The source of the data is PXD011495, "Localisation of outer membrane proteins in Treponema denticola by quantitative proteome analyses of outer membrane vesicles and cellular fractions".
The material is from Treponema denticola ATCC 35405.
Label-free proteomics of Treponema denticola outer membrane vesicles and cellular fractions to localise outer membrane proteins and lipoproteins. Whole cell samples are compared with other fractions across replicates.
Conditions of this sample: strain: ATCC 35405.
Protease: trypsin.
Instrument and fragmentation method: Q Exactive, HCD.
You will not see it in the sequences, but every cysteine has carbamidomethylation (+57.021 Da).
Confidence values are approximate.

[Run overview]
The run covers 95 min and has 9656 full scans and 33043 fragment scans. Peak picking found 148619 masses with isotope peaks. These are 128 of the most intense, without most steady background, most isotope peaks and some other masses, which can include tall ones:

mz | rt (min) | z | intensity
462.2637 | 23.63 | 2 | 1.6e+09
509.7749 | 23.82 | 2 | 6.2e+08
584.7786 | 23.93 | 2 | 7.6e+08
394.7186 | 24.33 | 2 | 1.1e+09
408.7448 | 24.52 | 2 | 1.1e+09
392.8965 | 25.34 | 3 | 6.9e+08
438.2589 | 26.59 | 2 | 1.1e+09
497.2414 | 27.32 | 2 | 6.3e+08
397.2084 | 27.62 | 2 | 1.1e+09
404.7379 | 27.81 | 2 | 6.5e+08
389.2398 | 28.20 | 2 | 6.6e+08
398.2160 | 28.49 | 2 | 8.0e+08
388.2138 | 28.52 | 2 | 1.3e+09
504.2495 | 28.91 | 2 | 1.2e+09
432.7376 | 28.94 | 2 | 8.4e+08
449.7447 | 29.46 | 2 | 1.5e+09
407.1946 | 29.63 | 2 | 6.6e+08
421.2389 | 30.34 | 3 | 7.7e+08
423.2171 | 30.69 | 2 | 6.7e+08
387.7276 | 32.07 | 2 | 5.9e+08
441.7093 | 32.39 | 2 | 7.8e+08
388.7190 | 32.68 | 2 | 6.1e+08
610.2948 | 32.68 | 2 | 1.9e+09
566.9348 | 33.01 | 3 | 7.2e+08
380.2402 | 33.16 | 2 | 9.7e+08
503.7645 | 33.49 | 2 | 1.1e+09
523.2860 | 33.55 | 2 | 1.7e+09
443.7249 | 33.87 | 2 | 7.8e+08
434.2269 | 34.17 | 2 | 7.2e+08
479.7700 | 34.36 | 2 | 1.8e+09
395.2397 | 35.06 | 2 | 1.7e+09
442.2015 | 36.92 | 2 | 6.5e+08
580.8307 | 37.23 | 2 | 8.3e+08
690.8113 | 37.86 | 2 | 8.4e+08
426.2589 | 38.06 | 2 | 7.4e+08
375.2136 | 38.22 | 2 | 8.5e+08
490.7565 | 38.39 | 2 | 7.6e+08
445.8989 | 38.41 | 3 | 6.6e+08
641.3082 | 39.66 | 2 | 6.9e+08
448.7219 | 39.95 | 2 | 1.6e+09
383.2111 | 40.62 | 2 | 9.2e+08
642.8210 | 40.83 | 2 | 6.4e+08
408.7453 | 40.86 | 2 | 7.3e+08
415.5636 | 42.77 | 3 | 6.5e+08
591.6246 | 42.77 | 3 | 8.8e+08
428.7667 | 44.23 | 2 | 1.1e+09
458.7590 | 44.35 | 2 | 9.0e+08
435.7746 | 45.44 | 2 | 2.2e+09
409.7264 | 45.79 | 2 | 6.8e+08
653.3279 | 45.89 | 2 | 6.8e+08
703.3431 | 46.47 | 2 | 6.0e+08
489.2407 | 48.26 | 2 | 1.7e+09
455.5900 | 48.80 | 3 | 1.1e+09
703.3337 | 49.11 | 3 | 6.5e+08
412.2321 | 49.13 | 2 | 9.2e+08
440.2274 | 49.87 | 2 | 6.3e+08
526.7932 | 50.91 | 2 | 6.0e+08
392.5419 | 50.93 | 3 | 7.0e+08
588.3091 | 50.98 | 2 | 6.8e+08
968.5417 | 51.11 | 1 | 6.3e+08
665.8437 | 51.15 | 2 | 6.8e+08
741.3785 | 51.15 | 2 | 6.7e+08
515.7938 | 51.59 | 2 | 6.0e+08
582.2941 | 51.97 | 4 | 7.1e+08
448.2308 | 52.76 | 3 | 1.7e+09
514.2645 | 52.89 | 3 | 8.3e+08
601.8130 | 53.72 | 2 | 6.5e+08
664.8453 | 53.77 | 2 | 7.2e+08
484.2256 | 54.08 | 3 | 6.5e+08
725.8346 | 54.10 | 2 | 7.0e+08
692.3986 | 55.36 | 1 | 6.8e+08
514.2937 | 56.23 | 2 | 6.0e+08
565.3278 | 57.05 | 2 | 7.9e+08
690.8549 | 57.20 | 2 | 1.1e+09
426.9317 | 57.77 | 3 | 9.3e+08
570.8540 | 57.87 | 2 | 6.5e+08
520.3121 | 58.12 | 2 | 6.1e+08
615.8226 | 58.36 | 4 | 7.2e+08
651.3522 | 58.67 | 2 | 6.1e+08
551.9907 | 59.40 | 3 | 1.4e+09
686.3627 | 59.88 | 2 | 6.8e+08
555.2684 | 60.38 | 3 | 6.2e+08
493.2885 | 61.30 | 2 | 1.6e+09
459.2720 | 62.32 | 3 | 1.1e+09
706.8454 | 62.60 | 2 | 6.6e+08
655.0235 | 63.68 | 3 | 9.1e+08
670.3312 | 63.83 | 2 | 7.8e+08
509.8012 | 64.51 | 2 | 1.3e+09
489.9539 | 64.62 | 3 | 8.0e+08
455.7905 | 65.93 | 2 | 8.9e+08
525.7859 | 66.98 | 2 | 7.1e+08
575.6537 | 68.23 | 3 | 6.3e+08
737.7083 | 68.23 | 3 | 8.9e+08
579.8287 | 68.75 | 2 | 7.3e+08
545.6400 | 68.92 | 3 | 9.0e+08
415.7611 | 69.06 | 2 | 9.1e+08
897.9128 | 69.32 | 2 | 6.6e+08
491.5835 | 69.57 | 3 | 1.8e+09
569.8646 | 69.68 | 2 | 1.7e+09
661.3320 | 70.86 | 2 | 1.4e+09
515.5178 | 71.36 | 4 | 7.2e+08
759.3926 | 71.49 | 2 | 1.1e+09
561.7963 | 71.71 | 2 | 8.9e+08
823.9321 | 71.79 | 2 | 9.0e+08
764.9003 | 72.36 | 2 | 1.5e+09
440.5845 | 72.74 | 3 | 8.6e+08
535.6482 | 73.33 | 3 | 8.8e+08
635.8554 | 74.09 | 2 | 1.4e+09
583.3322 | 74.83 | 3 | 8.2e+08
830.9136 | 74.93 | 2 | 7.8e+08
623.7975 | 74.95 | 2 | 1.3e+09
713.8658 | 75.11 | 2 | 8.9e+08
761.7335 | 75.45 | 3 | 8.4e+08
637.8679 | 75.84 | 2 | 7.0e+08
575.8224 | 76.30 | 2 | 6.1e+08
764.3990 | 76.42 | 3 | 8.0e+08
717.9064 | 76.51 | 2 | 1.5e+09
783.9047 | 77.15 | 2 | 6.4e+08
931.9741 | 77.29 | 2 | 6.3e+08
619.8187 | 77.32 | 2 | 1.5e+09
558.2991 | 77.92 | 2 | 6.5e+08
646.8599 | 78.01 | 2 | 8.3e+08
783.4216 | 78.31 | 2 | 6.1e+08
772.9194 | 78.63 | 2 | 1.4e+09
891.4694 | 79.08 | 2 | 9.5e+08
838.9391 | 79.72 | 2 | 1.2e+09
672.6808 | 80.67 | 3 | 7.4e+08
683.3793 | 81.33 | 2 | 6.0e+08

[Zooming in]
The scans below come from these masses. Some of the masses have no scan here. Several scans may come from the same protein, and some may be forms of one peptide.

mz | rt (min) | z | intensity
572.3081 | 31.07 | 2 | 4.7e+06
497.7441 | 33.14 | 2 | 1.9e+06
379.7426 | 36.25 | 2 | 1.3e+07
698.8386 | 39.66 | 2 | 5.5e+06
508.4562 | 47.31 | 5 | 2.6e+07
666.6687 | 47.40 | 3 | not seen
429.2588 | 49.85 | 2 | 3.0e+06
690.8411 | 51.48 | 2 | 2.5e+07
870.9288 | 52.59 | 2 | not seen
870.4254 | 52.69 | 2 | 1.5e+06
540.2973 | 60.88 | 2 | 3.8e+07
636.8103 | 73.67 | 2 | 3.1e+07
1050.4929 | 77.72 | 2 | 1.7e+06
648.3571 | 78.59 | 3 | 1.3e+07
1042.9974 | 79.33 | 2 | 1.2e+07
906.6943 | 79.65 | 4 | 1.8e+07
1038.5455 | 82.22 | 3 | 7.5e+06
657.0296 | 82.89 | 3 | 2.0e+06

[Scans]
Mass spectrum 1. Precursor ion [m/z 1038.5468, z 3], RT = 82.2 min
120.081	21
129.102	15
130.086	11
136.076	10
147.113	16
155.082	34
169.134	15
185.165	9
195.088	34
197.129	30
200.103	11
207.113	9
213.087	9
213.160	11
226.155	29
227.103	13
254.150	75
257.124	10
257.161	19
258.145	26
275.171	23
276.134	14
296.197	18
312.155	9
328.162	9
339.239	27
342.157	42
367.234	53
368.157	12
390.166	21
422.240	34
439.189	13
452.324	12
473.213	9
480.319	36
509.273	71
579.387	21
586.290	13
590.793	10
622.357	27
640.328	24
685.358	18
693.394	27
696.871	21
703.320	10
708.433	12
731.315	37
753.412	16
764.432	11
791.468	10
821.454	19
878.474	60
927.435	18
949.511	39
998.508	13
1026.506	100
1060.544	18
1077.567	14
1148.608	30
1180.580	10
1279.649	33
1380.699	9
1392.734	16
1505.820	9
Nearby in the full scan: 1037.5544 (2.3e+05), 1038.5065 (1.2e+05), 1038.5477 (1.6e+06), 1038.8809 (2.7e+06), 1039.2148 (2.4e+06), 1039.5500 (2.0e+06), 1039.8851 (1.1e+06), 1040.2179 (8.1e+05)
Putative IDs: {"GHFPEYPVVPGVILVETMAQAGGAALSFQK": "near certain"}
Protein: 3-hydroxyacyl-[acyl-carrier-protein] dehydratase (TDE_0823, Q73PH6)
Peak labels:
120.081	21	immonium F
129.102	15	y(1)-H2O
130.086	11	y(1)-NH3
136.076	10	immonium Y
147.113	16	y(1)
155.082	34	int. PG
169.134	15	int. PV-CO
185.165	9	int. VI-CO
195.088	34	b(2)
197.129	30	int. PV
200.103	11	int. AQ
207.113	9	?
213.087	9	?
213.160	11	int. VI
226.155	29	?
227.103	13	int. PE
254.150	75	int. VPG
257.124	10	int. QAG
257.161	19	y(2)-H2O
258.145	26	y(2)-NH3
275.171	23	y(2)
276.134	14	int. FQ
296.197	18	int. PVV
312.155	9	?
328.162	9	int. AQAG
339.239	27	?
342.157	42	b(3)
367.234	53	int. PGVI
368.157	12	?
390.166	21	int. PEY
422.240	34	y(3)
439.189	13	?
452.324	12	?
473.213	9	?
480.319	36	int. PGVIL
509.273	71	y(4)
579.387	21	int. PGVILV
586.290	13	int. PEYPV
590.793	10	b(11)^2
622.357	27	y(5)
640.328	24	b(12)^2
685.358	18	int. PEYPVV
693.394	27	y(6)
696.871	21	b(13)^2
703.320	10	a(6)
708.433	12	?
731.315	37	b(6)
753.412	16	b(14)^2
764.432	11	y(7)
791.468	10	?
821.454	19	y(8)
878.474	60	y(9)
927.435	18	b(8)
949.511	39	y(10)
998.508	13	a(9)
1026.506	100	b(9)
1060.544	18	y(11)-NH3
1077.567	14	y(11)
1148.608	30	y(12)
1180.580	10	b(11)
1279.649	33	b(12)
1380.699	9	y(14)
1392.734	16	b(13)
1505.820	9	b(14)

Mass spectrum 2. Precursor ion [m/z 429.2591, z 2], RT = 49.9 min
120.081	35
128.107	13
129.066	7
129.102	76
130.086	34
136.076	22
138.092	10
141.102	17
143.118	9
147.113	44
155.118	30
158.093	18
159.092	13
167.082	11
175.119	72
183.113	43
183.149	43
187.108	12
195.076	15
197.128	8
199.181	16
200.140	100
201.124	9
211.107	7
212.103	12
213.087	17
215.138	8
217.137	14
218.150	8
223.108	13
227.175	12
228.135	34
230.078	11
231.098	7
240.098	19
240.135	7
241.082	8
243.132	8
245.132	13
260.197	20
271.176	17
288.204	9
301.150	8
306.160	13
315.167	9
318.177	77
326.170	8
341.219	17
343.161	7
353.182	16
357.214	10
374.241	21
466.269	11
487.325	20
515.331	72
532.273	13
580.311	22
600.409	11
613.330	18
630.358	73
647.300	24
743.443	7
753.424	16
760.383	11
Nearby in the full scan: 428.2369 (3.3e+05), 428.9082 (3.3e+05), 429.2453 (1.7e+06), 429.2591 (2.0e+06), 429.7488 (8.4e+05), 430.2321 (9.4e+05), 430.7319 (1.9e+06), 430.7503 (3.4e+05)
Putative IDs: {"QELLNLK": "near certain"}
Protein: TPR domain protein (TDE_2116, Q73KV1)
Peak labels:
120.081	35	?
128.107	13	?
129.066	7	?
129.102	76	y(1)-H2O
130.086	34	y(1)-NH3
136.076	22	?
138.092	10	?
141.102	17	?
143.118	9	?
147.113	44	y(1)
155.118	30	?
158.093	18	?
159.092	13	?
167.082	11	?
175.119	72	?
183.113	43	?
183.149	43	?
187.108	12	?
195.076	15	?
197.128	8	?
199.181	16	?
200.140	100	?
201.124	9	?
211.107	7	?
212.103	12	?
213.087	17	?
215.138	8	?
217.137	14	?
218.150	8	?
223.108	13	?
227.175	12	?
228.135	34	?
230.078	11	?
231.098	7	?
240.098	19	b(2)-H2O
240.135	7	?
241.082	8	b(2)-NH3
243.132	8	?
245.132	13	?
260.197	20	y(2)
271.176	17	?
288.204	9	?
301.150	8	?
306.160	13	?
315.167	9	?
318.177	77	?
326.170	8	?
341.219	17	?
343.161	7	?
353.182	16	b(3)-H2O
357.214	10	y(3)-NH3
374.241	21	y(3)
466.269	11	b(4)-H2O
487.325	20	y(4)
515.331	72	?
532.273	13	?
580.311	22	b(5)-H2O
600.409	11	y(5)
613.330	18	?
630.358	73	?
647.300	24	?
743.443	7	?
753.424	16	?
760.383	11	?

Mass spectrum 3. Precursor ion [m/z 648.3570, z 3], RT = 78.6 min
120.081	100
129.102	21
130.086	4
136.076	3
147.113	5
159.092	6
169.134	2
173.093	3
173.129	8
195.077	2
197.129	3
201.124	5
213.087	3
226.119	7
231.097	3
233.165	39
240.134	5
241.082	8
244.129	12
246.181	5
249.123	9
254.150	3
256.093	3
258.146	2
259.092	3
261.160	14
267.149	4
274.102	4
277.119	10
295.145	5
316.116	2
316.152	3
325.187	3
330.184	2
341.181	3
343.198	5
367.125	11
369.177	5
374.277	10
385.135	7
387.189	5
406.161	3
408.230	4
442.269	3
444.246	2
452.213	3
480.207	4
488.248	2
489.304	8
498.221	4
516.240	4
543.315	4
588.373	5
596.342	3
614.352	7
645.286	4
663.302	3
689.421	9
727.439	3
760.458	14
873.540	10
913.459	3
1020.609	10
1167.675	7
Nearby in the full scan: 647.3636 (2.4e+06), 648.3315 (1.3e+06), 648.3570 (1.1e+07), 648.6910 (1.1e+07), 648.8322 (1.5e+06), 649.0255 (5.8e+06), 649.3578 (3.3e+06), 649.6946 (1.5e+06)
Putative IDs: {"IFEEGSLFFLATVDKVK": "near certain"}
Protein: 3-hydroxyacyl-[acyl-carrier-protein] dehydratase (TDE_0823, Q73PH6)
Peak labels:
120.081	100	immonium F
129.102	21	y(1)-H2O
130.086	4	y(1)-NH3
136.076	3	?
147.113	5	y(1)
159.092	6	?
169.134	2	?
173.093	3	int. AT
173.129	8	int. SL-CO
195.077	2	?
197.129	3	?
201.124	5	int. SL
213.087	3	?
226.119	7	?
231.097	3	int. EE-CO
233.165	39	a(2)
240.134	5	int. GSL-H2O
241.082	8	int. EE-H2O
244.129	12	int. DK
246.181	5	y(2)
249.123	9	int. FE-CO
254.150	3	?
256.093	3	int. EGS-H2O
258.146	2	int. GSL
259.092	3	int. EE
261.160	14	b(2)
267.149	4	int. FF-CO
274.102	4	int. EGS
277.119	10	int. FE
295.145	5	int. FF
316.116	2	int. EEG
316.152	3	int. TVD
325.187	3	?
330.184	2	?
341.181	3	?
343.198	5	int. VDK
367.125	11	?
369.177	5	?
374.277	10	y(3)
385.135	7	?
387.189	5	int. EGSL
406.161	3	int. FEE
408.230	4	int. LFF
442.269	3	int. VDKV
444.246	2	int. TVDK
452.213	3	?
480.207	4	?
488.248	2	?
489.304	8	y(4)
498.221	4	?
516.240	4	?
543.315	4	?
588.373	5	y(5)
596.342	3	?
614.352	7	?
645.286	4	b(6)-H2O
663.302	3	b(6)
689.421	9	y(6)
727.439	3	?
760.458	14	y(7)
873.540	10	y(8)
913.459	3	?
1020.609	10	y(9)
1167.675	7	y(10)

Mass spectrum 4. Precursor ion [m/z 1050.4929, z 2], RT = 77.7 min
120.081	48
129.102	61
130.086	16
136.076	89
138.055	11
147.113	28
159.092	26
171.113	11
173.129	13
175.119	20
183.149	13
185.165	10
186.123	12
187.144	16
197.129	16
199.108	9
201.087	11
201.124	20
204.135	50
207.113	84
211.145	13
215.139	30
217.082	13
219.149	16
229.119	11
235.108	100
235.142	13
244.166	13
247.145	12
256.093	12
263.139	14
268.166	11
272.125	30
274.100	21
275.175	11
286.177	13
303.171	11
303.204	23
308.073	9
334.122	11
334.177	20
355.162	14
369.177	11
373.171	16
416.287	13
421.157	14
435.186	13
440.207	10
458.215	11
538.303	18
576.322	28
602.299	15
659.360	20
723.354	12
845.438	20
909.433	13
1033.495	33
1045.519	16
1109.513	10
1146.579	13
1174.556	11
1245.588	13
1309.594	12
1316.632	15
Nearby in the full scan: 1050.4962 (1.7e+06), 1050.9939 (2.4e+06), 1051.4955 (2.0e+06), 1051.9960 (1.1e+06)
Putative IDs: {"AYVGDTLAAEAEWM(+15.99)CLVGK": "near certain"}
Protein: 3-hydroxyacyl-[acyl-carrier-protein] dehydratase (TDE_0823, Q73PH6)
Peak labels:
120.081	48	?
129.102	61	y(1)-H2O
130.086	16	y(1)-NH3
136.076	89	immonium Y
138.055	11	?
147.113	28	y(1)
159.092	26	immonium W
171.113	11	?
173.129	13	?
175.119	20	?
183.149	13	?
185.165	10	?
186.123	12	y(2)-H2O
187.144	16	int. TL-CO
197.129	16	int. TL-H2O
199.108	9	?
201.087	11	int. AE
201.124	20	?
204.135	50	y(2)
207.113	84	a(2)
211.145	13	?
215.139	30	int. TL
217.082	13	int. DT
219.149	16	?
229.119	11	?
235.108	100	b(2)
235.142	13	?
244.166	13	?
247.145	12	?
256.093	12	?
263.139	14	int. YV
268.166	11	?
272.125	30	int. VGD
274.100	21	?
275.175	11	?
286.177	13	y(3)-NH3
303.171	11	?
303.204	23	y(3)
308.073	9	int. M(+15.99)C
334.122	11	int. WM(+15.99)
334.177	20	b(3)
355.162	14	?
369.177	11	?
373.171	16	int. VGDT
416.287	13	y(4)
421.157	14	int. M(+15.99)CL
435.186	13	int. YVGD
440.207	10	?
458.215	11	?
538.303	18	?
576.322	28	y(5)
602.299	15	?
659.360	20	y(6)-CH4SO
723.354	12	y(6)
845.438	20	y(7)-CH4SO
909.433	13	y(7)
1033.495	33	?
1045.519	16	y(9)-CH4SO
1109.513	10	y(9)
1146.579	13	?
1174.556	11	y(10)-CH4SO
1245.588	13	y(11)-CH4SO
1309.594	12	y(11)
1316.632	15	y(12)-CH4SO

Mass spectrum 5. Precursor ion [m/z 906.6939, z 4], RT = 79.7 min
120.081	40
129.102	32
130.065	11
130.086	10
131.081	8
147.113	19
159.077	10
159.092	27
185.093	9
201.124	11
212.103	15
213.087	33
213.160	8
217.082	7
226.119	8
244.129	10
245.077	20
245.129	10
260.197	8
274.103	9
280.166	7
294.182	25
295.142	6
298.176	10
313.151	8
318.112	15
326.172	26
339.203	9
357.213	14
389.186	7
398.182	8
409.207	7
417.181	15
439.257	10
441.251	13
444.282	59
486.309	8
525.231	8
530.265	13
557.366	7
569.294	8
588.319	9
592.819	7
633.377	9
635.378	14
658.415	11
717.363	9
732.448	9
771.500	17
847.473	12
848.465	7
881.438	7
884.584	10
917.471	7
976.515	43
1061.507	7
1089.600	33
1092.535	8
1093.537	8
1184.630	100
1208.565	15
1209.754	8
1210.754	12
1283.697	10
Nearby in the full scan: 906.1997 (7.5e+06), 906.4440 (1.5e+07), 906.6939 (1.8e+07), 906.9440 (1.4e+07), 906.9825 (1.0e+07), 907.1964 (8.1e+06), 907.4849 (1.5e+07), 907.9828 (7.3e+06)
Putative IDs: {"KPFLFVDEIISADENGSVSEHVFTQDEFFFK with an M+2 precursor": "likely", "KPFLFVDEIISADEN(+0.98)GSVSEHVFTQDEFFFK with an M+1 precursor": "long shot"}
Protein: 3-hydroxyacyl-[acyl-carrier-protein] dehydratase (TDE_0823, Q73PH6)
Peak labels, taking the likeliest candidate:
120.081	40	immonium F
129.102	32	y(1)-H2O
130.065	11	?
130.086	10	y(1)-NH3
131.081	8	?
147.113	19	y(1)
159.077	10	?
159.092	27	?
185.093	9	?
201.124	11	?
212.103	15	?
213.087	33	?
213.160	8	?
217.082	7	?
226.119	8	int. GSV-H2O
244.129	10	int. GSV
245.077	20	?
245.129	10	?
260.197	8	?
274.103	9	int. SAD
280.166	7	?
294.182	25	y(2)
295.142	6	?
298.176	10	?
313.151	8	?
318.112	15	?
326.172	26	?
339.203	9	?
357.213	14	?
389.186	7	?
398.182	8	?
409.207	7	?
417.181	15	?
439.257	10	?
441.251	13	y(3)
444.282	59	?
486.309	8	b(4)
525.231	8	?
530.265	13	?
557.366	7	?
569.294	8	?
588.319	9	y(4)
592.819	7	?
633.377	9	b(5)
635.378	14	?
658.415	11	?
717.363	9	y(5)
732.448	9	b(6)
771.500	17	?
847.473	12	b(7)
848.465	7	?
881.438	7	?
884.584	10	?
917.471	7	?
976.515	43	b(8)
1061.507	7	?
1089.600	33	b(9)
1092.535	8	?
1093.537	8	?
1184.630	100	?
1208.565	15	y(9)
1209.754	8	?
1210.754	12	?
1283.697	10	?

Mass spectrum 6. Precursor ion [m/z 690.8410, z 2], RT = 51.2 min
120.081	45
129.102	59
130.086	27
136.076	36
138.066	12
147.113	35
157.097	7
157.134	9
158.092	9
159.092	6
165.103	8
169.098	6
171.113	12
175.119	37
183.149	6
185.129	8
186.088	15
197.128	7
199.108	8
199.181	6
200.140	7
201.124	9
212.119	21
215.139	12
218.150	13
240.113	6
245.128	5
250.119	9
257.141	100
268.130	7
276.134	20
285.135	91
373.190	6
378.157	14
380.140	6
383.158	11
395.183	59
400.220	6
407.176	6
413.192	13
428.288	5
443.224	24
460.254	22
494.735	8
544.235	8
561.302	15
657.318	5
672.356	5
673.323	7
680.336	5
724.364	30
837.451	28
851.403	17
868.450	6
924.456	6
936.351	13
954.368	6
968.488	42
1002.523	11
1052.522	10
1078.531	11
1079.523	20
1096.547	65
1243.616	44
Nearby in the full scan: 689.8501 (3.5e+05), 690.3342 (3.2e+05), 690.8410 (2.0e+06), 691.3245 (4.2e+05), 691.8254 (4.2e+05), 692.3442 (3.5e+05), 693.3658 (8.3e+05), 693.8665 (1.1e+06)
Putative IDs: {"HFQMIYTPTSR": "near certain"}
Protein: DUF4198 domain-containing protein (TDE_2058, Q73L08)
Peak labels:
120.081	45	immonium F
129.102	59	?
130.086	27	?
136.076	36	immonium Y
138.066	12	?
147.113	35	?
157.097	7	?
157.134	9	?
158.092	9	y(1)-NH3
159.092	6	?
165.103	8	?
169.098	6	?
171.113	12	int. TP-CO
175.119	37	y(1)
183.149	6	?
185.129	8	?
186.088	15	?
197.128	7	?
199.108	8	int. TP
199.181	6	?
200.140	7	?
201.124	9	?
212.119	21	?
215.139	12	?
218.150	13	?
240.113	6	?
245.128	5	?
250.119	9	?
257.141	100	a(2)
268.130	7	?
276.134	20	int. FQ
285.135	91	b(2)
373.190	6	int. QMI
378.157	14	?
380.140	6	?
383.158	11	?
395.183	59	b(3)-H2O
400.220	6	?
407.176	6	int. FQM
413.192	13	b(3)
428.288	5	?
443.224	24	y(4)-NH3
460.254	22	y(4)
494.735	8	?
544.235	8	b(4)
561.302	15	y(5)
657.318	5	b(5)
672.356	5	?
673.323	7	?
680.336	5	?
724.364	30	y(6)
837.451	28	y(7)
851.403	17	?
868.450	6	?
924.456	6	?
936.351	13	?
954.368	6	?
968.488	42	y(8)
1002.523	11	?
1052.522	10	?
1078.531	11	y(9)-H2O
1079.523	20	y(9)-NH3
1096.547	65	y(9)
1243.616	44	y(10)

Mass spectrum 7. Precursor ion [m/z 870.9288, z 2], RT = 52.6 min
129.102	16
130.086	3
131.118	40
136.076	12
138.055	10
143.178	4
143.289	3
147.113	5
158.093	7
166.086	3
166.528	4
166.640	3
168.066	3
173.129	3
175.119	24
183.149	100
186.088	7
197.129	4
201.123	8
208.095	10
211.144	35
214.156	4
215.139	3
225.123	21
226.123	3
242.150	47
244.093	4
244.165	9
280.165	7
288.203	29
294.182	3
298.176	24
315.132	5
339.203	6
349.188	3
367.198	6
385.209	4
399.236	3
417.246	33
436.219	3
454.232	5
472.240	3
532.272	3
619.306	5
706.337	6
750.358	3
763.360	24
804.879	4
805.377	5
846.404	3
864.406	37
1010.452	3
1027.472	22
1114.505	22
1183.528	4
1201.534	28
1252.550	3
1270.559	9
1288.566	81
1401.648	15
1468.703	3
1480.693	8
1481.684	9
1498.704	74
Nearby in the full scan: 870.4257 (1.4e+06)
Putative IDs: {"IQPISSSYTGSSDELR with an M+1 precursor": "near certain"}
Protein: TPR domain protein (TDE_2116, Q73KV1)
Peak labels:
129.102	16	?
130.086	3	?
131.118	40	?
136.076	12	immonium Y
138.055	10	?
143.178	4	?
143.289	3	?
147.113	5	?
158.093	7	y(1)-NH3
166.086	3	?
166.528	4	?
166.640	3	?
168.066	3	?
173.129	3	int. IS-CO
175.119	24	y(1)
183.149	100	int. PI-CO
186.088	7	?
197.129	4	?
201.123	8	int. IS
208.095	10	?
211.144	35	int. PI
214.156	4	a(2)
215.139	3	?
225.123	21	b(2)-NH3
226.123	3	?
242.150	47	b(2)
244.093	4	?
244.165	9	?
280.165	7	int. PIS-H2O
288.203	29	y(2)
294.182	3	?
298.176	24	int. PIS
315.132	5	?
339.203	6	b(3)
349.188	3	?
367.198	6	?
385.209	4	int. PISS
399.236	3	y(3)-H2O
417.246	33	y(3)
436.219	3	?
454.232	5	?
472.240	3	int. PISSS
532.272	3	y(4)
619.306	5	y(5)
706.337	6	y(6)
750.358	3	?
763.360	24	y(7)
804.879	4	y(15)-H2O^2
805.377	5	y(15)-NH3^2
846.404	3	y(8)-H2O
864.406	37	y(8)
1010.452	3	y(9)-NH3
1027.472	22	y(9)
1114.505	22	y(10)
1183.528	4	y(11)-H2O
1201.534	28	y(11)
1252.550	3	?
1270.559	9	y(12)-H2O
1288.566	81	y(12)
1401.648	15	y(13)
1468.703	3	?
1480.693	8	y(14)-H2O
1481.684	9	y(14)-NH3
1498.704	74	y(14)

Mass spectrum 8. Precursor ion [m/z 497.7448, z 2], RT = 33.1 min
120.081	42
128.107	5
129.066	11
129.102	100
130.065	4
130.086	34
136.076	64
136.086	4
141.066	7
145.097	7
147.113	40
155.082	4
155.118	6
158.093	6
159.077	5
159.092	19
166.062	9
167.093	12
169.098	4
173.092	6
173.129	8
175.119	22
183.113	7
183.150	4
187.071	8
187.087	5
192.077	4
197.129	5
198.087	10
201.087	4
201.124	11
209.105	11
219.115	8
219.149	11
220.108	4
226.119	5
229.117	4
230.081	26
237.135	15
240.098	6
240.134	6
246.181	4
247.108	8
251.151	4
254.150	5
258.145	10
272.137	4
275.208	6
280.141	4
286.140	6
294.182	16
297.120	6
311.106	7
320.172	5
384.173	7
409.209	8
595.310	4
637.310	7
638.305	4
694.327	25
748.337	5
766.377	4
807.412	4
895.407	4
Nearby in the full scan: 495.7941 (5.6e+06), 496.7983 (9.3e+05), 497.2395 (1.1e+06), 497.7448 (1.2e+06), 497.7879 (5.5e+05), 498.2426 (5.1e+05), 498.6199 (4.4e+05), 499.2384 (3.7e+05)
Putative IDs: {"VEGNSVDFK": "near certain"}
Protein: DUF4198 domain-containing protein (TDE_2058, Q73L08)
Peak labels:
120.081	42	immonium F
128.107	5	?
129.066	11	?
129.102	100	y(1)-H2O
130.065	4	?
130.086	34	y(1)-NH3
136.076	64	?
136.086	4	?
141.066	7	?
145.097	7	?
147.113	40	y(1)
155.082	4	?
155.118	6	?
158.093	6	?
159.077	5	?
159.092	19	?
166.062	9	?
167.093	12	?
169.098	4	?
173.092	6	?
173.129	8	?
175.119	22	?
183.113	7	?
183.150	4	?
187.071	8	?
187.087	5	?
192.077	4	?
197.129	5	?
198.087	10	?
201.087	4	?
201.124	11	a(2)
209.105	11	?
219.115	8	?
219.149	11	?
220.108	4	?
226.119	5	?
229.117	4	b(2)
230.081	26	?
237.135	15	?
240.098	6	?
240.134	6	?
246.181	4	?
247.108	8	?
251.151	4	?
254.150	5	?
258.145	10	a(3)
272.137	4	?
275.208	6	?
280.141	4	?
286.140	6	b(3)
294.182	16	y(2)
297.120	6	?
311.106	7	?
320.172	5	?
384.173	7	?
409.209	8	y(3)
595.310	4	y(5)
637.310	7	?
638.305	4	?
694.327	25	?
748.337	5	?
766.377	4	y(7)
807.412	4	?
895.407	4	?

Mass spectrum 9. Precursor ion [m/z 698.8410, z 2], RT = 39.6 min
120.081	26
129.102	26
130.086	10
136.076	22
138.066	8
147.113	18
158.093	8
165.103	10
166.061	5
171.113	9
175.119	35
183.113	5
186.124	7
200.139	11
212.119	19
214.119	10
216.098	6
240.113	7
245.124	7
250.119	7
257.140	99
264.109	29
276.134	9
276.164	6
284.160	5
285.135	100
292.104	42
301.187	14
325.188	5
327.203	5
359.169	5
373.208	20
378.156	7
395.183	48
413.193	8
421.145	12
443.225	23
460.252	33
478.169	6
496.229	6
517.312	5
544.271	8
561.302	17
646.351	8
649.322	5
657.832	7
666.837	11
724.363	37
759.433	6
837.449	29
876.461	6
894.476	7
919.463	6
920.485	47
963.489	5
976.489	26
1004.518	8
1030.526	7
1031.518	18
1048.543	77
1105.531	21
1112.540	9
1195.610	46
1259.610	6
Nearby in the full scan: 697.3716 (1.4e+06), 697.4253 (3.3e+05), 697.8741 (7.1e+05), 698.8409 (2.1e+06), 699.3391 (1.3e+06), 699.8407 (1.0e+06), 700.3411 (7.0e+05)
Against scan 6, the neutral mass is about 16.00 Da heavier. Shared peaks include scan 6's b(2), b(3), y(1), y(4), y(5), y(6) and y(7). Moved by the same mass: scan 6's y(9) to 1112.540, y(10) to 1259.610.
Putative IDs: {"HFQM(+15.99)IYTPTSR": "near certain"}
Protein: DUF4198 domain-containing protein (TDE_2058, Q73L08)
Peak labels:
120.081	26	immonium F
129.102	26	?
130.086	10	?
136.076	22	immonium Y
138.066	8	?
147.113	18	?
158.093	8	y(1)-NH3
165.103	10	?
166.061	5	?
171.113	9	?
175.119	35	y(1)
183.113	5	?
186.124	7	?
200.139	11	?
212.119	19	?
214.119	10	?
216.098	6	?
240.113	7	?
245.124	7	y(2)-NH3
250.119	7	?
257.140	99	a(2)
264.109	29	?
276.134	9	int. FQ
276.164	6	?
284.160	5	?
285.135	100	b(2)
292.104	42	?
301.187	14	?
325.188	5	?
327.203	5	?
359.169	5	?
373.208	20	?
378.156	7	?
395.183	48	b(3)-H2O
413.193	8	b(3)
421.145	12	?
443.225	23	y(4)-NH3
460.252	33	y(4)
478.169	6	?
496.229	6	b(4)-CH4SO
517.312	5	?
544.271	8	y(5)-NH3
561.302	17	y(5)
646.351	8	?
649.322	5	?
657.832	7	?
666.837	11	precursor-CH4SO^2
724.363	37	y(6)
759.433	6	?
837.449	29	y(7)
876.461	6	?
894.476	7	?
919.463	6	?
920.485	47	y(8)-CH4SO
963.489	5	?
976.489	26	?
1004.518	8	?
1030.526	7	?
1031.518	18	?
1048.543	77	y(9)-CH4SO
1105.531	21	?
1112.540	9	y(9)
1195.610	46	y(10)-CH4SO
1259.610	6	y(10)

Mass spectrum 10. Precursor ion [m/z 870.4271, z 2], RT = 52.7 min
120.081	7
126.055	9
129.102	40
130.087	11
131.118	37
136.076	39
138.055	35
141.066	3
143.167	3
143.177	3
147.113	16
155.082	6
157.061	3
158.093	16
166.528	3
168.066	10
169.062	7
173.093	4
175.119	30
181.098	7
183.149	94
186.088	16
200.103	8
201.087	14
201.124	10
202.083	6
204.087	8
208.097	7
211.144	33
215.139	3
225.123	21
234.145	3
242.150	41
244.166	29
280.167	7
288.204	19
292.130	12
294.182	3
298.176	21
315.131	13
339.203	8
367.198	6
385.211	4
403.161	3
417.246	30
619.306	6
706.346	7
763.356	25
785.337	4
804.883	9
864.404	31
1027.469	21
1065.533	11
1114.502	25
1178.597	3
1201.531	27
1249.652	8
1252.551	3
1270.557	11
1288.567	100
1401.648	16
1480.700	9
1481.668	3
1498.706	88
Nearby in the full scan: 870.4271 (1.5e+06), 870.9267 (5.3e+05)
Putative IDs: {"IQPISSSYTGSSDELR": "near certain"}
Protein: TPR domain protein (TDE_2116, Q73KV1)
Peak labels:
120.081	7	?
126.055	9	?
129.102	40	?
130.087	11	?
131.118	37	?
136.076	39	immonium Y
138.055	35	?
141.066	3	?
143.167	3	?
143.177	3	?
147.113	16	?
155.082	6	?
157.061	3	?
158.093	16	y(1)-NH3
166.528	3	?
168.066	10	?
169.062	7	?
173.093	4	?
175.119	30	y(1)
181.098	7	?
183.149	94	int. PI-CO
186.088	16	?
200.103	8	?
201.087	14	?
201.124	10	int. IS
202.083	6	?
204.087	8	?
208.097	7	?
211.144	33	int. PI
215.139	3	?
225.123	21	b(2)-NH3
234.145	3	?
242.150	41	b(2)
244.166	29	?
280.167	7	int. PIS-H2O
288.204	19	y(2)
292.130	12	?
294.182	3	?
298.176	21	int. PIS
315.131	13	?
339.203	8	b(3)
367.198	6	?
385.211	4	int. PISS
403.161	3	?
417.246	30	y(3)
619.306	6	y(5)
706.346	7	?
763.356	25	y(7)
785.337	4	?
804.883	9	y(15)-H2O^2
864.404	31	y(8)
1027.469	21	y(9)
1065.533	11	?
1114.502	25	y(10)
1178.597	3	?
1201.531	27	y(11)
1249.652	8	?
1252.551	3	?
1270.557	11	y(12)-H2O
1288.567	100	y(12)
1401.648	16	y(13)
1480.700	9	y(14)-H2O
1481.668	3	y(14)-NH3
1498.706	88	y(14)

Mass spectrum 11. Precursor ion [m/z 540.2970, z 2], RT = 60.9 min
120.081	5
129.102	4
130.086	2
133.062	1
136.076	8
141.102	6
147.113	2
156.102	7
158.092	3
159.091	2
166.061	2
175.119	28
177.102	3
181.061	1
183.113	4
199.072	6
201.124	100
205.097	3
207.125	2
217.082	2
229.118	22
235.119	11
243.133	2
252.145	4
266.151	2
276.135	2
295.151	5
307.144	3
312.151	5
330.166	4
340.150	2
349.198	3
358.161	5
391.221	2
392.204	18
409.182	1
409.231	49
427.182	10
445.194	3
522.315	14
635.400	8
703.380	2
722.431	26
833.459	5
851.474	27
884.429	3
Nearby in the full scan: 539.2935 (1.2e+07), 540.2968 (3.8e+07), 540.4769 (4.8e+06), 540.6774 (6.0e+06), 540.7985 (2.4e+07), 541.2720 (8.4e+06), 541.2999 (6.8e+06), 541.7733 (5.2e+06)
Putative IDs: {"DIESLIPHR": "near certain"}
Protein: 3-hydroxyacyl-[acyl-carrier-protein] dehydratase (TDE_0823, Q73PH6)
Peak labels:
120.081	5	?
129.102	4	?
130.086	2	?
133.062	1	?
136.076	8	?
141.102	6	?
147.113	2	?
156.102	7	?
158.092	3	y(1)-NH3
159.091	2	?
166.061	2	?
175.119	28	y(1)
177.102	3	?
181.061	1	?
183.113	4	?
199.072	6	int. ES-H2O
201.124	100	a(2)
205.097	3	?
207.125	2	int. PH-CO
217.082	2	int. ES
229.118	22	b(2)
235.119	11	int. PH
243.133	2	int. IE
252.145	4	?
266.151	2	?
276.135	2	?
295.151	5	y(2)-NH3
307.144	3	?
312.151	5	?
330.166	4	a(3)
340.150	2	b(3)-H2O
349.198	3	?
358.161	5	b(3)
391.221	2	y(3)-H2O
392.204	18	y(3)-NH3
409.182	1	?
409.231	49	y(3)
427.182	10	b(4)-H2O
445.194	3	b(4)
522.315	14	y(4)
635.400	8	y(5)
703.380	2	?
722.431	26	y(6)
833.459	5	y(7)-H2O
851.474	27	y(7)
884.429	3	?

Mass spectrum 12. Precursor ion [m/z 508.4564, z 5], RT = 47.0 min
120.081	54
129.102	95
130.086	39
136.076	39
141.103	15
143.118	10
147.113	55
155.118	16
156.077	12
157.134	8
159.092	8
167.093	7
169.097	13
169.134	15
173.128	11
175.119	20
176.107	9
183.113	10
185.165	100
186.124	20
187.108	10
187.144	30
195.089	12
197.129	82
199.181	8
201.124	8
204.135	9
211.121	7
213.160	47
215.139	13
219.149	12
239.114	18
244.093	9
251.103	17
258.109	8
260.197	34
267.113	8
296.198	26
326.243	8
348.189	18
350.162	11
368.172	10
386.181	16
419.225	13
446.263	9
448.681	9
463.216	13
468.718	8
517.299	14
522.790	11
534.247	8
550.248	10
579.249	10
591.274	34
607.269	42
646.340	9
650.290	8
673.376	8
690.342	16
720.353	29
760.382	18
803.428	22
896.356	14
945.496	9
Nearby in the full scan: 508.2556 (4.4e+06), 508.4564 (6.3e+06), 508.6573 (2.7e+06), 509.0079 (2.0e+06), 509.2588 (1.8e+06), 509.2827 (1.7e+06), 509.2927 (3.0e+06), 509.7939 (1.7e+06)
Putative IDs: {"IVFTHPAESGHAMDVGKNEAGEIK with an M+1 precursor": "very likely"}
Protein: DUF4198 domain-containing protein (TDE_2058, Q73L08)
Peak labels:
120.081	54	immonium F
129.102	95	y(1)-H2O
130.086	39	y(1)-NH3
136.076	39	?
141.103	15	?
143.118	10	?
147.113	55	y(1)
155.118	16	?
156.077	12	?
157.134	8	?
159.092	8	?
167.093	7	?
169.097	13	?
169.134	15	?
173.128	11	?
175.119	20	?
176.107	9	?
183.113	10	?
185.165	100	a(2)
186.124	20	?
187.108	10	?
187.144	30	?
195.089	12	?
197.129	82	?
199.181	8	?
201.124	8	?
204.135	9	?
211.121	7	?
213.160	47	b(2)
215.139	13	?
219.149	12	?
239.114	18	?
244.093	9	?
251.103	17	?
258.109	8	int. EAG
260.197	34	y(2)
267.113	8	?
296.198	26	?
326.243	8	?
348.189	18	?
350.162	11	?
368.172	10	int. FTH-H2O
386.181	16	int. FTH
419.225	13	?
446.263	9	y(4)
448.681	9	?
463.216	13	?
468.718	8	?
517.299	14	y(5)
522.790	11	y(10)^2
534.247	8	?
550.248	10	?
579.249	10	int. PAESGH
591.274	34	y(17)^3
607.269	42	?
646.340	9	y(6)
650.290	8	?
673.376	8	?
690.342	16	?
720.353	29	?
760.382	18	y(7)
803.428	22	?
896.356	14	?
945.496	9	y(9)

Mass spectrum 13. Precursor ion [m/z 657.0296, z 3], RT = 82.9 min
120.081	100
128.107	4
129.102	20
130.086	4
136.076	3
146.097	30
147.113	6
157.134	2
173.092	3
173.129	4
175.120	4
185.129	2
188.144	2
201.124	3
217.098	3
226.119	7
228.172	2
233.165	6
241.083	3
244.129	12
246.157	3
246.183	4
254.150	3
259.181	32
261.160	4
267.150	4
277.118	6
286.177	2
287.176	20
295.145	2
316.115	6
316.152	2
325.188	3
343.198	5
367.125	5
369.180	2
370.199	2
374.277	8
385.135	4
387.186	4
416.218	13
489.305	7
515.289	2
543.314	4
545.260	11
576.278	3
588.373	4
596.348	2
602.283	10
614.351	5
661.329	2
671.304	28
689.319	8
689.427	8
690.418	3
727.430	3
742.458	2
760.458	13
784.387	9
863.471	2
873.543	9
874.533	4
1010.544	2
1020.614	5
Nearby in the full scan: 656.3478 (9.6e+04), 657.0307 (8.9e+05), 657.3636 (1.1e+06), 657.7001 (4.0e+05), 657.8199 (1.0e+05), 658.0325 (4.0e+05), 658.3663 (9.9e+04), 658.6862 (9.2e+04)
Compared with scan 3, the neutral mass is about 26.02 Da heavier. Shared peaks include scan 3's y(2), y(3), y(4), y(5), y(6), y(7), y(8) and y(9). Moved by the same mass: that scan's b(2) to 287.176, b(6) to 689.319.
Putative IDs: {"(+26.02)-IFEEGSLFFLATVDKVK": "very likely"}
Protein: 3-hydroxyacyl-[acyl-carrier-protein] dehydratase (TDE_0823, Q73PH6)
Peak labels:
120.081	100	immonium F
128.107	4	?
129.102	20	y(1)-H2O
130.086	4	y(1)-NH3
136.076	3	?
146.097	30	?
147.113	6	y(1)
157.134	2	int. LA-CO
173.092	3	int. AT
173.129	4	int. SL-CO
175.120	4	?
185.129	2	int. LA
188.144	2	?
201.124	3	int. SL
217.098	3	?
226.119	7	?
228.172	2	y(2)-H2O
233.165	6	int. LF-CO
241.083	3	?
244.129	12	int. DK
246.157	3	?
246.183	4	y(2)
254.150	3	?
259.181	32	a(2)
261.160	4	int. LF
267.150	4	int. FF-CO
277.118	6	int. FE
286.177	2	y(5)-NH3^2
287.176	20	b(2)
295.145	2	int. FF
316.115	6	int. EEG
316.152	2	int. TVD
325.188	3	?
343.198	5	int. VDK
367.125	5	?
369.180	2	?
370.199	2	?
374.277	8	y(3)
385.135	4	?
387.186	4	int. EGSL
416.218	13	b(3)
489.305	7	y(4)
515.289	2	?
543.314	4	?
545.260	11	b(4)
576.278	3	?
588.373	4	y(5)
596.348	2	?
602.283	10	b(5)
614.351	5	?
661.329	2	?
671.304	28	b(6)-H2O
689.319	8	b(6)
689.427	8	y(6)
690.418	3	?
727.430	3	?
742.458	2	?
760.458	13	y(7)
784.387	9	b(7)-H2O
863.471	2	?
873.543	9	y(8)
874.533	4	?
1010.544	2	?
1020.614	5	y(9)

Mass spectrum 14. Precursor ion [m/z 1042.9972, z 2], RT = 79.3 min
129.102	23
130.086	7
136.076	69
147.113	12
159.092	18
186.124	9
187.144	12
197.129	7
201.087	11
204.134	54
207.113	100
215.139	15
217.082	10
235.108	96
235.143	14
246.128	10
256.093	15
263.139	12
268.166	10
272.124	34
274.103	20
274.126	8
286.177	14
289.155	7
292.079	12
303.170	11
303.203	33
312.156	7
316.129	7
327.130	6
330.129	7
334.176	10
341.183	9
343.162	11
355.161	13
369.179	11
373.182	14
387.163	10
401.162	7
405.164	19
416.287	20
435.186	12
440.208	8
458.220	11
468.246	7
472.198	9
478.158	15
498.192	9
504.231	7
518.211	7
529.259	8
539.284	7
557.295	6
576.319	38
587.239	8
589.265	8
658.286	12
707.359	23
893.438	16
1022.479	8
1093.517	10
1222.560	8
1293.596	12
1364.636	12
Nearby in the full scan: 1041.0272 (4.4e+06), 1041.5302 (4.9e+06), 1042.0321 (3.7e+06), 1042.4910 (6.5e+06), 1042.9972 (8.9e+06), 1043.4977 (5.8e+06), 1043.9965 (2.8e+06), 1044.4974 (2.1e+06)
Putative IDs: {"AYVGDTLAAEAEWMCLVGK with an M+1 precursor": "near certain"}
Protein: 3-hydroxyacyl-[acyl-carrier-protein] dehydratase (TDE_0823, Q73PH6)
Peak labels:
129.102	23	y(1)-H2O
130.086	7	y(1)-NH3
136.076	69	immonium Y
147.113	12	y(1)
159.092	18	immonium W
186.124	9	y(2)-H2O
187.144	12	int. TL-CO
197.129	7	int. TL-H2O
201.087	11	int. AE
204.134	54	y(2)
207.113	100	a(2)
215.139	15	int. TL
217.082	10	int. DT
235.108	96	b(2)
235.143	14	int. YV-CO
246.128	10	?
256.093	15	int. GDT-H2O
263.139	12	int. YV
268.166	10	?
272.124	34	int. VGD
274.103	20	int. GDT
274.126	8	?
286.177	14	y(3)-NH3
289.155	7	?
292.079	12	int. MC
303.170	11	?
303.203	33	y(3)
312.156	7	?
316.129	7	int. EW
327.130	6	?
330.129	7	int. EAE
334.176	10	b(3)
341.183	9	?
343.162	11	int. AAEA
355.161	13	?
369.179	11	?
373.182	14	?
387.163	10	int. AEW
401.162	7	?
405.164	19	int. MCL
416.287	20	y(4)
435.186	12	int. YVGD
440.208	8	?
458.220	11	?
468.246	7	?
472.198	9	?
478.158	15	int. WMC
498.192	9	?
504.231	7	int. MCLV
518.211	7	int. AEWM
529.259	8	?
539.284	7	?
557.295	6	?
576.319	38	y(5)
587.239	8	?
589.265	8	b(6)-H2O
658.286	12	?
707.359	23	y(6)
893.438	16	y(7)
1022.479	8	y(8)
1093.517	10	y(9)
1222.560	8	y(10)
1293.596	12	y(11)
1364.636	12	y(12)

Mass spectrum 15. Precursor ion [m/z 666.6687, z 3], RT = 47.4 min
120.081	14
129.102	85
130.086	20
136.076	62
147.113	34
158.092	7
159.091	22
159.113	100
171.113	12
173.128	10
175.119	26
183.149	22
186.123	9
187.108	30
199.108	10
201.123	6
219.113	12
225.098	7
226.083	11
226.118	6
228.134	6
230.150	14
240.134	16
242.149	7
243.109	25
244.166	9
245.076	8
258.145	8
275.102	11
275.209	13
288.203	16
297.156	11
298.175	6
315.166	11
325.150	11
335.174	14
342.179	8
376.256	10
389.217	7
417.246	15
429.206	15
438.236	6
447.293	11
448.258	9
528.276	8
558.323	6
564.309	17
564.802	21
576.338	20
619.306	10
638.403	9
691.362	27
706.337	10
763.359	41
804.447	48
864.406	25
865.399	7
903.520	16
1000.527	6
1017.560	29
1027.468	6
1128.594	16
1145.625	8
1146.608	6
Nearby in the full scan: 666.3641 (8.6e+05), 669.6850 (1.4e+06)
Putative IDs: {"EKIQPISSSYTGSSDELR with an M+1 precursor": "near certain"}
Protein: TPR domain protein (TDE_2116, Q73KV1)
Peak labels:
120.081	14	?
129.102	85	?
130.086	20	?
136.076	62	immonium Y
147.113	34	?
158.092	7	y(1)-NH3
159.091	22	?
159.113	100	?
171.113	12	?
173.128	10	?
175.119	26	y(1)
183.149	22	?
186.123	9	?
187.108	30	?
199.108	10	?
201.123	6	?
219.113	12	?
225.098	7	?
226.083	11	?
226.118	6	?
228.134	6	?
230.150	14	a(2)
240.134	16	b(2)-H2O
242.149	7	?
243.109	25	?
244.166	9	?
245.076	8	?
258.145	8	b(2)
275.102	11	?
275.209	13	?
288.203	16	y(2)
297.156	11	?
298.175	6	int. PIS
315.166	11	?
325.150	11	?
335.174	14	?
342.179	8	?
376.256	10	?
389.217	7	?
417.246	15	y(3)
429.206	15	?
438.236	6	?
447.293	11	?
448.258	9	?
528.276	8	?
558.323	6	?
564.309	17	?
564.802	21	?
576.338	20	?
619.306	10	y(5)
638.403	9	?
691.362	27	?
706.337	10	y(6)
763.359	41	y(7)
804.447	48	?
864.406	25	y(8)
865.399	7	?
903.520	16	?
1000.527	6	?
1017.560	29	?
1027.468	6	y(9)
1128.594	16	?
1145.625	8	?
1146.608	6	?

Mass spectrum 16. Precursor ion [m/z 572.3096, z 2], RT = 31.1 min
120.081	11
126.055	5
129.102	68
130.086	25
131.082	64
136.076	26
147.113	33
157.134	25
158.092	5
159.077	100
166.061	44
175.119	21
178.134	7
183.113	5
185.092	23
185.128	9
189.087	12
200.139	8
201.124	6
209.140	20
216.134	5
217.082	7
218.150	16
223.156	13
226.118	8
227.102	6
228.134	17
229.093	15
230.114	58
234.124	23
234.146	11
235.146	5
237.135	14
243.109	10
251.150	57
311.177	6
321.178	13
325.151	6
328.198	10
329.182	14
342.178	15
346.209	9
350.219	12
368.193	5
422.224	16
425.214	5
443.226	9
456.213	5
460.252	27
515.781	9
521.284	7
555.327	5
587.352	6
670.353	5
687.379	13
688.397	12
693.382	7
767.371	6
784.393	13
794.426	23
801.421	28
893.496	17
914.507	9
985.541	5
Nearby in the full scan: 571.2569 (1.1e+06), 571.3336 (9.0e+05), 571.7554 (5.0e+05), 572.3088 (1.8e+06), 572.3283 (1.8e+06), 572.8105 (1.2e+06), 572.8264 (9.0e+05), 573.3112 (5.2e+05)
Putative IDs: {"SAALNNLNQAK": "near certain"}
Protein: TPR domain protein (TDE_2116, Q73KV1)
Peak labels:
120.081	11	?
126.055	5	?
129.102	68	y(1)-H2O
130.086	25	y(1)-NH3
131.082	64	a(2)
136.076	26	?
147.113	33	y(1)
157.134	25	?
158.092	5	?
159.077	100	b(2)
166.061	44	?
175.119	21	?
178.134	7	?
183.113	5	?
185.092	23	?
185.128	9	?
189.087	12	?
200.139	8	y(2)-H2O
201.124	6	y(2)-NH3
209.140	20	?
216.134	5	?
217.082	7	?
218.150	16	y(2)
223.156	13	?
226.118	8	?
227.102	6	?
228.134	17	?
229.093	15	?
230.114	58	b(3)
234.124	23	?
234.146	11	?
235.146	5	?
237.135	14	?
243.109	10	?
251.150	57	?
311.177	6	?
321.178	13	?
325.151	6	?
328.198	10	y(3)-H2O
329.182	14	y(3)-NH3
342.178	15	int. LNN
346.209	9	y(3)
350.219	12	?
368.193	5	?
422.224	16	?
425.214	5	?
443.226	9	y(4)-NH3
456.213	5	?
460.252	27	y(4)
515.781	9	?
521.284	7	?
555.327	5	?
587.352	6	?
670.353	5	y(6)-NH3
687.379	13	y(6)
688.397	12	?
693.382	7	?
767.371	6	?
784.393	13	y(7)-NH3
794.426	23	?
801.421	28	y(7)
893.496	17	?
914.507	9	y(8)
985.541	5	y(9)
Probable co-eluting peptide: IHVTGTITSSK (2+, m/z 572.32): y(2) 234.146, b(2) 251.150, y(3) 321.178, b(3) 350.219, y(4) 422.224, y(7) 693.382, y(8) 794.426, y(9) 893.496

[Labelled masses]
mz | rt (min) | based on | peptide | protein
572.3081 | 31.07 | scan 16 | SAALNNLNQAK | TPR domain protein (Q73KV1)
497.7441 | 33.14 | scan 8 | VEGNSVDFK | DUF4198 domain-containing protein (Q73L08)
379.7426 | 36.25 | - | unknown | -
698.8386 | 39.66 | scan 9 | HFQM(+15.99)IYTPTSR | DUF4198 domain-containing protein (Q73L08)
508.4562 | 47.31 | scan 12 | IVFTHPAESGHAMDVGKNEAGEIK with an M+1 precursor | DUF4198 domain-containing protein (Q73L08)
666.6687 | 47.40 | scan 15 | EKIQPISSSYTGSSDELR with an M+1 precursor | TPR domain protein (Q73KV1)
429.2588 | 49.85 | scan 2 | QELLNLK | TPR domain protein (Q73KV1)
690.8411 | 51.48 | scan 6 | HFQMIYTPTSR | DUF4198 domain-containing protein (Q73L08)
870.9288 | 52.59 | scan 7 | IQPISSSYTGSSDELR with an M+1 precursor | TPR domain protein (Q73KV1)
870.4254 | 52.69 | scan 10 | IQPISSSYTGSSDELR | TPR domain protein (Q73KV1)
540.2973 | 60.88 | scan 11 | DIESLIPHR | 3-hydroxyacyl-[acyl-carrier-protein] dehydratase (Q73PH6)
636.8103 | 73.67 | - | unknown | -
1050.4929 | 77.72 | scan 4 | AYVGDTLAAEAEWM(+15.99)CLVGK | 3-hydroxyacyl-[acyl-carrier-protein] dehydratase (Q73PH6)
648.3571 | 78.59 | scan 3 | IFEEGSLFFLATVDKVK | 3-hydroxyacyl-[acyl-carrier-protein] dehydratase (Q73PH6)
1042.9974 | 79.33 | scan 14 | AYVGDTLAAEAEWMCLVGK with an M+1 precursor | 3-hydroxyacyl-[acyl-carrier-protein] dehydratase (Q73PH6)
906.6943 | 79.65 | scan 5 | KPFLFVDEIISADENGSVSEHVFTQDEFFFK with an M+2 precursor (uncertain) | 3-hydroxyacyl-[acyl-carrier-protein] dehydratase (Q73PH6)
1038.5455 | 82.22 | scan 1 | GHFPEYPVVPGVILVETMAQAGGAALSFQK | 3-hydroxyacyl-[acyl-carrier-protein] dehydratase (Q73PH6)
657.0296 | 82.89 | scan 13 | (+26.02)-IFEEGSLFFLATVDKVK | 3-hydroxyacyl-[acyl-carrier-protein] dehydratase (Q73PH6)

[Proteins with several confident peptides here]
- Scans 1, 3, 4, 5, 11, 13 and 14: 5 peptides of 3-hydroxyacyl-[acyl-carrier-protein] dehydratase (TDE_0823, Q73PH6). These scans cover residues 6-92 and 123-141 of its 143 residues.
- Scans 2, 7, 10, 15 and 16: 4 peptides of TPR domain protein (TDE_2116, Q73KV1). These scans cover residues 395-412, 519-525 and 758-768 of its 976 residues.
- Scans 6, 8, 9 and 12: 3 peptides of DUF4198 domain-containing protein (TDE_2058, Q73L08). These scans cover residues 21-64 of its 272 residues.